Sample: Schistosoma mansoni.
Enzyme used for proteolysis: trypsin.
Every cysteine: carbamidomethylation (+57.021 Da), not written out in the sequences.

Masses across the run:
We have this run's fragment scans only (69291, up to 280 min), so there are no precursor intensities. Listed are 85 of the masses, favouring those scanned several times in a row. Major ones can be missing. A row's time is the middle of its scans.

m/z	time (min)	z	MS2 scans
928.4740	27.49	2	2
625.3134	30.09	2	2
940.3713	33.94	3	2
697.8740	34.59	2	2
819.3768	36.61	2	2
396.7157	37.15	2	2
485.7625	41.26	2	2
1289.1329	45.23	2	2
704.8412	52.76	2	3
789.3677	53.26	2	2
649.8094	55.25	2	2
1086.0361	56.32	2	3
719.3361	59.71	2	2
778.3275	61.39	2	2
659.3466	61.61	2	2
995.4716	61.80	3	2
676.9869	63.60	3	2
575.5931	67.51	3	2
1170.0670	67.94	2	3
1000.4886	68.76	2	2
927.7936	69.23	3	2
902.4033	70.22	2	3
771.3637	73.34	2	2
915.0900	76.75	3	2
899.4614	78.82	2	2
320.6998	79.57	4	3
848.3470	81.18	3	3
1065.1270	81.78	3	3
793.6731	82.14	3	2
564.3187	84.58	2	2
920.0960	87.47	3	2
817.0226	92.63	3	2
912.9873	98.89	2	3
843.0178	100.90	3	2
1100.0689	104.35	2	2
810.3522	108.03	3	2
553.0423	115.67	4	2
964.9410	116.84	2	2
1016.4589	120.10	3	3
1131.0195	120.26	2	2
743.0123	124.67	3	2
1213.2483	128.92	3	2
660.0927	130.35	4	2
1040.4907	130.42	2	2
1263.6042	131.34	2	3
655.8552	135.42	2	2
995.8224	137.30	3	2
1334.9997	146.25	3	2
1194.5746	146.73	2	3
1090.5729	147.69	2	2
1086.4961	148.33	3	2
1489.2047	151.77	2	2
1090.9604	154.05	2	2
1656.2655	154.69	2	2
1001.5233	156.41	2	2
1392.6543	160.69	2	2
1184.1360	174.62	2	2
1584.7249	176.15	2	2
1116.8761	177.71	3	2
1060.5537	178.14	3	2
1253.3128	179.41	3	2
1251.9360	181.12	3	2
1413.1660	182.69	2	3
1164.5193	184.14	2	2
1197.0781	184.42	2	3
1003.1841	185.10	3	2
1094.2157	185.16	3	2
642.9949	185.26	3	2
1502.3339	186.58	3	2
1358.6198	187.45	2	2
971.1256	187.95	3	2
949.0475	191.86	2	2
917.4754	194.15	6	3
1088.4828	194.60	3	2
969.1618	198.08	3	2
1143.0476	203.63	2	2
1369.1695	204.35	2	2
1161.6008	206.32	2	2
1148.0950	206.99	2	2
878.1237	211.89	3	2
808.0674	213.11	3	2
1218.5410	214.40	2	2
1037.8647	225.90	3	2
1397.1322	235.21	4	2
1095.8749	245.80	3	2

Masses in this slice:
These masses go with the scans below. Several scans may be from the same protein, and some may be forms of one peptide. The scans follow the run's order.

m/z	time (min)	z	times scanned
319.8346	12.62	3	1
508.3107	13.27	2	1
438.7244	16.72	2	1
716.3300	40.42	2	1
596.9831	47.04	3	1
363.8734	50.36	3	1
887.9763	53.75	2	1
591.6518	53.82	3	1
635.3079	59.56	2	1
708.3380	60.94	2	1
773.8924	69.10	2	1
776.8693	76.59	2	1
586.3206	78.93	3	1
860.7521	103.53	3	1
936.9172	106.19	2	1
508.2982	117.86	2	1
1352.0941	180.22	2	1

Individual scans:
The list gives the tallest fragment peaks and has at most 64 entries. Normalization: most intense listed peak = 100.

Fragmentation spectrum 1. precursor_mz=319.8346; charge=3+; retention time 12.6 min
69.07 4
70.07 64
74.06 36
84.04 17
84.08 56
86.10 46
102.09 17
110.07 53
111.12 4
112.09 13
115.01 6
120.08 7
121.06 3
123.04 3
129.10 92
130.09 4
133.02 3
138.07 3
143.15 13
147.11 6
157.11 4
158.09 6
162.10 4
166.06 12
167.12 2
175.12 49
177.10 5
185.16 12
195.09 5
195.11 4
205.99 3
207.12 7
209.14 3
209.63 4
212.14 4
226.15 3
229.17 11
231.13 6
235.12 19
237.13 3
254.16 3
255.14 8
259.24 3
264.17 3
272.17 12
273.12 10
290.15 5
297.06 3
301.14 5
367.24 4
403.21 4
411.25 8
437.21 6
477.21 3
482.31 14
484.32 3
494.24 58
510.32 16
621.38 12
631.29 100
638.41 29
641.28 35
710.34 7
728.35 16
Putative peptide: TKPHGFDR (prob. 0.99)
Peak identities: imm(P) (70.07), a1 (74.06), imm(K-NH3) (84.08), imm(H) (110.07), imm(R-NH3) (112.09), imm(F) (120.08), y1-H2O (157.11), y1-NH3 (158.09), y1 (175.12), int HG (195.09), int PH-CO (207.12), b2-H2O (212.14), int KP (226.15), int PH (235.12), y2-NH3 (273.12), y2 (290.15), y3 (437.21), y4-NH3 (477.21), y4 (494.24), y5 (631.29), y6-H2O (710.34), y6 (728.35)

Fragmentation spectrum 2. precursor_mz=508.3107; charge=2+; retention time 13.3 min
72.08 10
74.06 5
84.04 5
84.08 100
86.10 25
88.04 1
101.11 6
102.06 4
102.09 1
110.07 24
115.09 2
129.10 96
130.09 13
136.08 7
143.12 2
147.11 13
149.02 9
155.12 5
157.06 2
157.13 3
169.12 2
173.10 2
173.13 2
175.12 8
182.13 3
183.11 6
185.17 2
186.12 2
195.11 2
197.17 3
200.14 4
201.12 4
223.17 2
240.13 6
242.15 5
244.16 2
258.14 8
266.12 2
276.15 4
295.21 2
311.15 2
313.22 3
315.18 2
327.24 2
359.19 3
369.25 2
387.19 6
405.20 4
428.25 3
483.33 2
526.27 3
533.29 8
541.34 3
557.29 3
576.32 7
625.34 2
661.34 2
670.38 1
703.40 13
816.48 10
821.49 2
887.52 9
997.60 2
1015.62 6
Putative peptide: KAIGIKEEK (prob. 0.99)
Peak identities: imm(E-H2O) (84.04), imm(K-NH3) (84.08), imm(L/I) (86.10), a1 (101.11), imm(E) (102.06), y1-H2O (129.10), y1-NH3 (130.09), y1 (147.11), b2-H2O (182.13), b2-NH3 (183.11), b2 (200.14), int AIG (242.15), y2-H2O (258.14), y2 (276.15), b3-H2O (295.21), b3 (313.22), y5-NH3 2+ (315.18), y3-H2O (387.19), y3 (405.20), b5 (483.33), y4 (533.29), y6 (703.40), y7 (816.48), y8 (887.52), precursor (1015.62)

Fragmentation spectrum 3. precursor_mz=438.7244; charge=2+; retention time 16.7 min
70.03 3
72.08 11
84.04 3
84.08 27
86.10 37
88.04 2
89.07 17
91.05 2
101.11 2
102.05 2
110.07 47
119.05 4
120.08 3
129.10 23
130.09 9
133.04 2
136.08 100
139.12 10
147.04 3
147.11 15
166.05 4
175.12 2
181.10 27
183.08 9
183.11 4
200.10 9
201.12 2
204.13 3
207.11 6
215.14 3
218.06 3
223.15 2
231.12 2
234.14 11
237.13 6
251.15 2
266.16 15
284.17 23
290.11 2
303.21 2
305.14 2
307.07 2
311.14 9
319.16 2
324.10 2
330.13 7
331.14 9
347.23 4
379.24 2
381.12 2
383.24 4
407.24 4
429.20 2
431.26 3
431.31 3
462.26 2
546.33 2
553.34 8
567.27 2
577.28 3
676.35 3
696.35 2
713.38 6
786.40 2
Putative peptide: YCGLVHK (prob. 0.99)
Peak identities: imm(V) (72.08), imm(K-NH3) (84.08), imm(L/I) (86.10), imm(K) (101.11), imm(H) (110.07), y1-H2O (129.10), y1-NH3 (130.09), imm(C(cam)) (133.04), imm(Y) (136.08), y1 (147.11), int CG (218.06), int VH (237.13), y2-H2O (266.16), y2 (284.17), b2 (324.10), int CGL (331.14), b3 (381.12), y3 (383.24), int GLVH (407.24), y5 (553.34), y6-NH3 (696.35), y6 (713.38)

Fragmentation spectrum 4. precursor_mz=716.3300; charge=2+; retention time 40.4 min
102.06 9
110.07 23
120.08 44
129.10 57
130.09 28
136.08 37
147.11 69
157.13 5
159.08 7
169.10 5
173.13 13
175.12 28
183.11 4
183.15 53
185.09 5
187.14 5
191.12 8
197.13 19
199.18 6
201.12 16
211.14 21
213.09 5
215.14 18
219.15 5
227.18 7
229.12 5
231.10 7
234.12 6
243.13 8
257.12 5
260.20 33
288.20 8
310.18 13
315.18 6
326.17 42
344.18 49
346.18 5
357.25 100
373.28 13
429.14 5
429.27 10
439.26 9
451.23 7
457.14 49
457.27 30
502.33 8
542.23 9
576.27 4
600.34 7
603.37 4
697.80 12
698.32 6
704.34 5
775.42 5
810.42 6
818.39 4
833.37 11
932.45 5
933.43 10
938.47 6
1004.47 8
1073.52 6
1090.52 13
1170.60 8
Putative peptide: ASSTM(ox)QNCLLYK (prob. 0.90)
Peak identities: y1-H2O (129.10), y1-NH3 (130.09), imm(Y) (136.08), y1 (147.11), b2 (159.08), y2 (310.18), y6 (810.42), y7 (938.47)

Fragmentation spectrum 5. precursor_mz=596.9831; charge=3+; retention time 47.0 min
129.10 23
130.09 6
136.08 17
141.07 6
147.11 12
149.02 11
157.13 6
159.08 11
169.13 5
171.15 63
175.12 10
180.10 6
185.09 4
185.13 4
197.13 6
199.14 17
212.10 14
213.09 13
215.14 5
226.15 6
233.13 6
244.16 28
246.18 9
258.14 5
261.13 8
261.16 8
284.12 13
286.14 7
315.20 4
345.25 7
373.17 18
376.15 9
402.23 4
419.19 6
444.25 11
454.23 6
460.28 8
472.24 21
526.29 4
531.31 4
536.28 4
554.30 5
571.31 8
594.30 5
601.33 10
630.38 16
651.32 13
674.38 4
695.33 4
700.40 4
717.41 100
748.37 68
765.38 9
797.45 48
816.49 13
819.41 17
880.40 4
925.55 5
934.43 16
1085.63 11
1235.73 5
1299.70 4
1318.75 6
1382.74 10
Putative peptide: ASALM(ox)LNM(ox)KPVAQSAPK (prob. 0.99)
Peak identities: y1-H2O (129.10), y1-NH3 (130.09), b2-H2O (141.07), y1 (147.11), b2 (159.08), b3-H2O (212.10), y2-H2O (226.15), y2 (244.16), y3 (315.20), y4 (402.23), y6 (601.33), y7 (700.40), y8 (797.45), y9 (925.55), y12 (1299.70), y13-CH4SO (1382.74)
Probably mixed in: YPDAPGGAAYGR, 2+, precursor 597.78. Ions: y1 (175.12), b2 (261.13), b3 (376.15), y6 (594.30), y7 (651.32), y8 (748.37), y9 (819.41), y10 (934.43)

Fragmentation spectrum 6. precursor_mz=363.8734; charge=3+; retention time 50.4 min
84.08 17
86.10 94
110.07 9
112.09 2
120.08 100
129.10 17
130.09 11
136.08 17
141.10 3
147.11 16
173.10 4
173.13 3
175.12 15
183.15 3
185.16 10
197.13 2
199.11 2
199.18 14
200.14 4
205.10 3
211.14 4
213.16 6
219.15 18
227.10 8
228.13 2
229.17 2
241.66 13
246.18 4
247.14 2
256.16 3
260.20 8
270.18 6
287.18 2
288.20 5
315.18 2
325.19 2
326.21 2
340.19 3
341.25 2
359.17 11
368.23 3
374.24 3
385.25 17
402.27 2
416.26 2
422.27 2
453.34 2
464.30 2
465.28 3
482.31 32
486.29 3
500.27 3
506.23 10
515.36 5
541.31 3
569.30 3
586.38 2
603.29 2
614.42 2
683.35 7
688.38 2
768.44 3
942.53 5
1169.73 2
Putative peptide: FSRDPLNLK (prob. 0.99)
Peak identities: imm(K-NH3) (84.08), imm(L/I) (86.10), imm(R-NH3) (112.09), imm(F) (120.08), y1-H2O (129.10), y1-NH3 (130.09), y1 (147.11), int PL-CO (183.15), int LN-CO (200.14), int PL (211.14), int LN (228.13), y2 (260.20), int PLN (325.19), int SRD (359.17), y3 (374.24), b4 (506.23), b5 (603.29), y8 (942.53)

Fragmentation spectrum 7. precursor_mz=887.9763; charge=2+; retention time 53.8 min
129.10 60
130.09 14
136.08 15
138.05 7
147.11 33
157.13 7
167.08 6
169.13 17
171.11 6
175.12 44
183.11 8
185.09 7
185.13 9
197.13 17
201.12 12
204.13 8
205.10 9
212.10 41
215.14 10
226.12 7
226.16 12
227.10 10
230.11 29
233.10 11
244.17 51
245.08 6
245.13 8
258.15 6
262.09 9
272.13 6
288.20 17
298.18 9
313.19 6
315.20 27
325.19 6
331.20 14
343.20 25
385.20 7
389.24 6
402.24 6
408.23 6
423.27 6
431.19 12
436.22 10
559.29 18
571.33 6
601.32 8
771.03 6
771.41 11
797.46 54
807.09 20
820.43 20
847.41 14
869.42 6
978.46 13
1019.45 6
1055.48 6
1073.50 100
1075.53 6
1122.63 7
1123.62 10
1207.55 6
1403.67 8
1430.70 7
Putative peptide: ASALMLNM(ox)KPVAQSAPK selected as M+2 (prob. 0.75) / ASALM(ox)LNMKPVAQSAPK selected as M+2 (prob. 0.20)
Same sequence; the site is what is uncertain.
Peak identities (best match): y1-H2O (129.10), y1-NH3 (130.09), y1 (147.11), b3-H2O (212.10), y2-H2O (226.16), b3 (230.11), y2 (244.17), y3-NH3 (298.18), y3 (315.20), b4-H2O (325.19), b4 (343.20), y4-NH3 (385.20), y4 (402.24), y6 (601.32), y8 (797.46), y11-CH4SO (1122.63)

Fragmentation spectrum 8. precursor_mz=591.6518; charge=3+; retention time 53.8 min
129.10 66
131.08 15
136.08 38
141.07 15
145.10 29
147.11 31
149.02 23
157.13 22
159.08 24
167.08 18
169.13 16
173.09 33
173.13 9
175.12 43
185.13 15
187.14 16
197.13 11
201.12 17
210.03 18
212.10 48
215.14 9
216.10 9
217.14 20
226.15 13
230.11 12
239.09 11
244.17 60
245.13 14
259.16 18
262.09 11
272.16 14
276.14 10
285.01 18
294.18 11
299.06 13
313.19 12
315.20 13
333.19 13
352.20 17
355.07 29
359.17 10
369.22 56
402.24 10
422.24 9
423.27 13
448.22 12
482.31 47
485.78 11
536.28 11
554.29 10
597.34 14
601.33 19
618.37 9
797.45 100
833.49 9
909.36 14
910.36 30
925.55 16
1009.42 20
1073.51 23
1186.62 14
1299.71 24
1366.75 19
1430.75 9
Compared with scan 5, the neutral mass is about 15.99 Da lighter. The peaks in common include scan 5's y1, y2, y3, y4, y6, y8, y9 and y12.
Putative peptide: ASALMLNM(ox)KPVAQSAPK (prob. 0.98)
Peak identities: y1-H2O (129.10), a2 (131.08), b2-H2O (141.07), y1 (147.11), b2 (159.08), b3-H2O (212.10), y2-H2O (226.15), b3 (230.11), y2 (244.17), y3 (315.20), int MLN (359.17), y4 (402.24), int PVAQSA (554.29), y6 (601.33), y8 (797.45), y9 (925.55), y11 (1186.62), y12 (1299.71), y13-CH4SO (1366.75), y13 (1430.75)

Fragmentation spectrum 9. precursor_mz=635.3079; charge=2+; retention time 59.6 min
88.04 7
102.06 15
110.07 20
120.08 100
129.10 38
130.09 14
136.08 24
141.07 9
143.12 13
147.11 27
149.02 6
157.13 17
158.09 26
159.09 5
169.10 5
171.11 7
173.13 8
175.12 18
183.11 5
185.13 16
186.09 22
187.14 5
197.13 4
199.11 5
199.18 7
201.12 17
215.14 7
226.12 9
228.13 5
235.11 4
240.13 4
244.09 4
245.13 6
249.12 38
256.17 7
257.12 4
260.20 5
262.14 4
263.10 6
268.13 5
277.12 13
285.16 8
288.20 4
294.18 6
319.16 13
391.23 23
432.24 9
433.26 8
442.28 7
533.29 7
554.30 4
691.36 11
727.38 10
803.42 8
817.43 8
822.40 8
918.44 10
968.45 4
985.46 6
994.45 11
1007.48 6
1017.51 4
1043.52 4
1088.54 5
Putative peptide: NAVQDSTYPFK (prob. 0.99)
Peak identities: imm(D) (88.04), imm(F) (120.08), y1-H2O (129.10), y1-NH3 (130.09), imm(Y) (136.08), y1 (147.11), a2 (158.09), b2 (186.09), b3-NH3 (268.13), b3 (285.16), y2 (294.18), y3 (391.23), y4 (554.30), y8 (985.46)

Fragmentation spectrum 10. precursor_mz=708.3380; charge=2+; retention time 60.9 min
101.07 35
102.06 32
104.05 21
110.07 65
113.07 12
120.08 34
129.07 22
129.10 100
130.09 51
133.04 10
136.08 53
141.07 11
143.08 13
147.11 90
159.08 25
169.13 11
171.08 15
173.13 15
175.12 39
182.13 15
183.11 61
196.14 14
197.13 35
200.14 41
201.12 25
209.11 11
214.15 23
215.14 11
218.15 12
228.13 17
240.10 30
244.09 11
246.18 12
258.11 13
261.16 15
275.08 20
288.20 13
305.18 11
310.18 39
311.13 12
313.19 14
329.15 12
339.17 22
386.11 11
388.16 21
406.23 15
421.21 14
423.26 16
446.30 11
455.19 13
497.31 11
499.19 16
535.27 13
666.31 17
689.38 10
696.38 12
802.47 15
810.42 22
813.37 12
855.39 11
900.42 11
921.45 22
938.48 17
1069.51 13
Against scan 4, the neutral mass is about 15.98 Da lighter. Recurring here: that scan's b2, y1, y2, y6 and y7.
Putative peptide: ASSTMQNCLLYK (prob. 0.99)
Peak identities: imm(Q) (101.07), imm(M) (104.05), y1-H2O (129.10), y1-NH3 (130.09), imm(C(cam)) (133.04), imm(Y) (136.08), b2-H2O (141.07), y1 (147.11), b2 (159.08), y2 (310.18), b4-H2O (329.15), int NCL (388.16), y3-NH3 (406.23), y3 (423.26), y5 (696.38), y6 (810.42), y7-NH3 (921.45), y7 (938.48), y8 (1069.51)
Probably mixed in: QLNCSFMETSAK, 2+, precursor 708.32. Ions: y2 (218.15), y3 (305.18), y5 (535.27), y6 (666.31), y8 (900.42)

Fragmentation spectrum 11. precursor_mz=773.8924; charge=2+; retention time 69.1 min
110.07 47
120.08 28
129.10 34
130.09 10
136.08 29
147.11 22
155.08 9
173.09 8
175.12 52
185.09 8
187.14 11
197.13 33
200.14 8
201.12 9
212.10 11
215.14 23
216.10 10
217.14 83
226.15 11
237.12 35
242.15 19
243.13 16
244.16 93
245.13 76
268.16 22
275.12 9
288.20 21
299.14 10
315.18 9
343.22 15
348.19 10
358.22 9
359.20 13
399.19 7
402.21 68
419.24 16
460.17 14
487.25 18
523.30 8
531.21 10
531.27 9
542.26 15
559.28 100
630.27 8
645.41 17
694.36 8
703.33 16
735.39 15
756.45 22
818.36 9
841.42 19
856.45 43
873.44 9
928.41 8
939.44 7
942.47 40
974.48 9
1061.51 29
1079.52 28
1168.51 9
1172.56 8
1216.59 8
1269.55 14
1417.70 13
Putative peptide: LTAANGYPSIPNSNK (prob. 0.90)
Peak identities: y1-H2O (129.10), y1-NH3 (130.09), imm(Y) (136.08), y1 (147.11), a2 (187.14), b2-H2O (197.13), b2 (215.14), b3-H2O (268.16), int PNS (299.14), y3 (348.19), y5-NH3 (542.26), y5 (559.28), y8 (856.45), y11-H2O (1172.56)

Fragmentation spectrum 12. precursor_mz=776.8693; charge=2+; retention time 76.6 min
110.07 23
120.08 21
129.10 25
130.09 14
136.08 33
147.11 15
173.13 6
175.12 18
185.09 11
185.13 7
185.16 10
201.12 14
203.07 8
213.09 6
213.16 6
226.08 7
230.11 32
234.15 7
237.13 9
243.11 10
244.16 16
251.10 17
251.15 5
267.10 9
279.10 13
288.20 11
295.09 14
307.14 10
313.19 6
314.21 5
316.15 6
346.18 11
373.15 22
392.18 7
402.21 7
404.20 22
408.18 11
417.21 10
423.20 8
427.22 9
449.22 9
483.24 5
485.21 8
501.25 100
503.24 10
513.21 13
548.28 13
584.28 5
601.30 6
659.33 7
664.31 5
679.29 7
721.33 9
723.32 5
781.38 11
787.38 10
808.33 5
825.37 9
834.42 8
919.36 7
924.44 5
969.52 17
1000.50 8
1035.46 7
Putative peptide: SDLSSSAALGYPPCK (prob. 0.99)
Peak identities: y1-H2O (129.10), y1-NH3 (130.09), imm(Y) (136.08), y1 (147.11), b2 (203.07), int SAA (230.11), y2 (307.14), int AALG (313.19), b3 (316.15), y3 (404.20), y4-H2O (483.24), y4 (501.25), y5 (664.31), y6 (721.33), y7 (834.42)

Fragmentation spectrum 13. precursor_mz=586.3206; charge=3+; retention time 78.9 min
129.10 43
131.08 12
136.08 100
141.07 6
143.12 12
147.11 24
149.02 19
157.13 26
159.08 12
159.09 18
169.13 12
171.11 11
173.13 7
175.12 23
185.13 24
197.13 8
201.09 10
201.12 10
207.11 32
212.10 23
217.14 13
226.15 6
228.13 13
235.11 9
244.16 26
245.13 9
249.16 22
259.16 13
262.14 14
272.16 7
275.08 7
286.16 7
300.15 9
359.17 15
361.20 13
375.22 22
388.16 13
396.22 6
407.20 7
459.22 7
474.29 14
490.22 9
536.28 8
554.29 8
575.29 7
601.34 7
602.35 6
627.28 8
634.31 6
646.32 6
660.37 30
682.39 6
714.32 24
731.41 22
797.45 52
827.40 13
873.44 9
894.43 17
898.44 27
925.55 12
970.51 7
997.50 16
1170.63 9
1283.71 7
Compared with scan 8, the neutral mass is about 15.99 Da lighter. Shared peaks include scan 8's b2, y1, y2, y6, y8 and y9. Moved by the same mass: scan 8's y11 to 1170.63, y12 to 1283.71.
Putative peptide: ASALMLNMKPVAQSAPK (prob. 0.99)
Peak identities: y1-H2O (129.10), a2 (131.08), b2-H2O (141.07), y1 (147.11), b2 (159.08), b3-H2O (212.10), y2-H2O (226.15), y2 (244.16), y6 (601.34), y7-H2O (682.39), y8 (797.45), y9 (925.55), y11 (1170.63), y12 (1283.71)

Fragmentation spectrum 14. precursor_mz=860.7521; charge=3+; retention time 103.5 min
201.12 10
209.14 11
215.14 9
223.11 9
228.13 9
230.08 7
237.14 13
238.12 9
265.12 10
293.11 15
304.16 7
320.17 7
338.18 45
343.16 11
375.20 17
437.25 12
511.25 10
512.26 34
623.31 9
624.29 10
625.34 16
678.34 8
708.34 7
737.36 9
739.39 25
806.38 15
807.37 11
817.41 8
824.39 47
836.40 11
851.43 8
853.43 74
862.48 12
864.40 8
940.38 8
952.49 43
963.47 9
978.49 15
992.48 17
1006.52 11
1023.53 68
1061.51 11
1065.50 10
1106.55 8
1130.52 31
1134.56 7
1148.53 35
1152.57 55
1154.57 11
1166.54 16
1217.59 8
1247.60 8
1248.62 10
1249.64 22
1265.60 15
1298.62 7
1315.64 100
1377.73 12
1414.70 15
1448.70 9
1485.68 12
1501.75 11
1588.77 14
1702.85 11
Putative peptide: TVHVGENSPASSVYEAVNNLHAER (prob. 0.99)
Peak identities: b2 (201.12), int VH-CO (209.14), int NL (228.13), int VH (237.14), int YE-CO (265.12), int YE (293.11), y2 (304.16), b3-H2O (320.17), b3 (338.18), int SPAS (343.16), y3 (375.20), b4 (437.25), y4 (512.26), b6 (623.31), y5 (625.34), b7 (737.36), y6 (739.39), b8-H2O (806.38), b8-NH3 (807.37), b8 (824.39), y7-NH3 (836.40), y7 (853.43), y8 (952.49), b10 (992.48), y9 (1023.53), b11-H2O (1061.51), y10-H2O (1134.56), b12-H2O (1148.53), y10 (1152.57), b12 (1166.54), b13-H2O (1247.60), y11-NH3 (1298.62), y11 (1315.64), y12 (1414.70), y13 (1501.75), y14 (1588.77)

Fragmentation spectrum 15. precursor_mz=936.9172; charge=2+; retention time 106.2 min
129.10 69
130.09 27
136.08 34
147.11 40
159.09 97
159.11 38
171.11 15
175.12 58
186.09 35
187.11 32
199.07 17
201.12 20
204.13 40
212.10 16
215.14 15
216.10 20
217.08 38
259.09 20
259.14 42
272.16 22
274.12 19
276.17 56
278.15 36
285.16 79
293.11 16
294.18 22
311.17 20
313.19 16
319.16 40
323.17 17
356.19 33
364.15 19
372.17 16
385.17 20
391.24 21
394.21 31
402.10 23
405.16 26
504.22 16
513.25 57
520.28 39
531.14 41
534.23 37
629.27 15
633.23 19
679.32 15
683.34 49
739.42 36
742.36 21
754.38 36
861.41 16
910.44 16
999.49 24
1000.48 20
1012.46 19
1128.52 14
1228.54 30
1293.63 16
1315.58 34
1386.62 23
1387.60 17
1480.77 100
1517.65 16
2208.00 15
Putative peptide: VGQAMASSEEEAYEIMK (prob. 0.99)
Peak identities: a2 (129.10), y1-NH3 (130.09), imm(Y) (136.08), y1 (147.11), y2 (278.15), b3 (285.16), b4 (356.19), int EAY (364.15), y3 (391.24), y4 (520.28), y5 (683.34), y6 (754.38), y8 (1012.46), y10 (1228.54), y11 (1315.58), y12 (1386.62), y13 (1517.65)

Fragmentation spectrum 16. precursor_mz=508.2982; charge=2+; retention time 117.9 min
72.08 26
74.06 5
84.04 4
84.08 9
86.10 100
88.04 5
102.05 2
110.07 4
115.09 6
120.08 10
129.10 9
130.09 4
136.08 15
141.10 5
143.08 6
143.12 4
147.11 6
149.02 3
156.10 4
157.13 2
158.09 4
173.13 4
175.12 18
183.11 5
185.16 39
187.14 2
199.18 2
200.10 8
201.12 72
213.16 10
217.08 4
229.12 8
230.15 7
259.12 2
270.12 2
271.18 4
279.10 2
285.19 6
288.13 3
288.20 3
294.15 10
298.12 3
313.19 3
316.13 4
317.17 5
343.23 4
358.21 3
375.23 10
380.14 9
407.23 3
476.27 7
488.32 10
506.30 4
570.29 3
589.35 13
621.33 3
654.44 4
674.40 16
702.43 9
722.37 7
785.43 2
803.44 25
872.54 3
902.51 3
Putative peptide: LVEWISLR (prob. 0.99)
Peak identities: imm(V) (72.08), imm(E-H2O) (84.04), imm(L/I) (86.10), imm(E) (102.05), y1-NH3 (158.09), int IS-CO (173.13), y1 (175.12), int IS-H2O (183.11), a2 (185.16), int IS (201.12), b2 (213.16), int VE (229.12), y2-NH3 (271.18), int EW-CO (288.13), y2 (288.20), int EW-H2O (298.12), int EW (316.13), y3-NH3 (358.21), y3 (375.23), y4 (488.32), y5 (674.40), y6-H2O (785.43), y6 (803.44), y7 (902.51)

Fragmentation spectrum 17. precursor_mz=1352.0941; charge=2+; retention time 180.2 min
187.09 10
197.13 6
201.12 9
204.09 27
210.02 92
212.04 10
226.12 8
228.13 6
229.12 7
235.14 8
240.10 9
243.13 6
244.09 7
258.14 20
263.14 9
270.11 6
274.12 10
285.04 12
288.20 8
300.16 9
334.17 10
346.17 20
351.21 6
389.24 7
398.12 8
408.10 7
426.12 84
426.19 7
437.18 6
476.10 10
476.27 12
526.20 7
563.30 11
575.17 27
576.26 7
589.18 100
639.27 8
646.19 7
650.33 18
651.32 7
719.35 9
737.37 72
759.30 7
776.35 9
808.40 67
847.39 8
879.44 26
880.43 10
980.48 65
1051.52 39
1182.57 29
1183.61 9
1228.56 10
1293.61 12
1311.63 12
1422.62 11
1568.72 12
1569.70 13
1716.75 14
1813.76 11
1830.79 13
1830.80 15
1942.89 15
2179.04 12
Putative peptide: no reliable match

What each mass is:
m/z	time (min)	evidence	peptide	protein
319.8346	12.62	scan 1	TKPHGFDR	Dolichyl-diphosphooligosaccharide--protein glycosyltransferase subunit STT3A (A0A5K4F9E4)
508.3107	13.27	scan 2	KAIGIKEEK	Large ribosomal subunit protein eL28 (G4VSC8)
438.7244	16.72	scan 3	YCGLVHK	Large ribosomal subunit protein eL28 (G4VSC8)
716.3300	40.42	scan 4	ASSTM(ox)QNCLLYK	Dolichyl-diphosphooligosaccharide--protein glycosyltransferase subunit STT3A (A0A5K4F9E4)
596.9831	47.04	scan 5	ASALM(ox)LNM(ox)KPVAQSAPK	Large ribosomal subunit protein eL28 (G4VSC8)
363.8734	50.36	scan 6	FSRDPLNLK	Large ribosomal subunit protein eL28 (G4VSC8)
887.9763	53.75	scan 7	ASALMLNM(ox)KPVAQSAPK selected as M+2 (site uncertain)	Large ribosomal subunit protein eL28 (G4VSC8)
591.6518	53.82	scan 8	ASALMLNM(ox)KPVAQSAPK	Large ribosomal subunit protein eL28 (G4VSC8)
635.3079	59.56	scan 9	NAVQDSTYPFK	Dolichyl-diphosphooligosaccharide--protein glycosyltransferase subunit STT3A (A0A5K4F9E4)
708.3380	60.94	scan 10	ASSTMQNCLLYK	Dolichyl-diphosphooligosaccharide--protein glycosyltransferase subunit STT3A (A0A5K4F9E4)
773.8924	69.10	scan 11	LTAANGYPSIPNSNK	Dolichyl-diphosphooligosaccharide--protein glycosyltransferase subunit STT3A (A0A5K4F9E4)
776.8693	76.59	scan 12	SDLSSSAALGYPPCK	Putative transmembrane 4 superfamily member (G4VFD9)
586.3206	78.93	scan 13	ASALMLNMKPVAQSAPK	Large ribosomal subunit protein eL28 (G4VSC8)
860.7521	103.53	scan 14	TVHVGENSPASSVYEAVNNLHAER	Adenosine deaminase (A0A3Q0KEH2)
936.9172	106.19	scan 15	VGQAMASSEEEAYEIMK	Dolichyl-diphosphooligosaccharide--protein glycosyltransferase subunit STT3A (A0A5K4F9E4)
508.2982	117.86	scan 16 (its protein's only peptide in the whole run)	LVEWISLR	atp6 (rests on one peptide)
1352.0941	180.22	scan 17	unknown	-

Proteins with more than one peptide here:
- Scans 1, 4, 9, 10, 11 and 15: 5 peptides of Dolichyl-diphosphooligosaccharide--protein glycosyltransferase subunit STT3A (A0A5K4F9E4). These scans cover residues 447-461, 465-475, 577-593, 652-663 and 677-684 of its 725 residues.
- Scans 2, 3, 5, 6, 7, 8 and 13: 4 peptides of Large ribosomal subunit protein eL28 (G4VSC8). These scans cover residues 25-33, 40-55 and 114-130 of its 134 residues.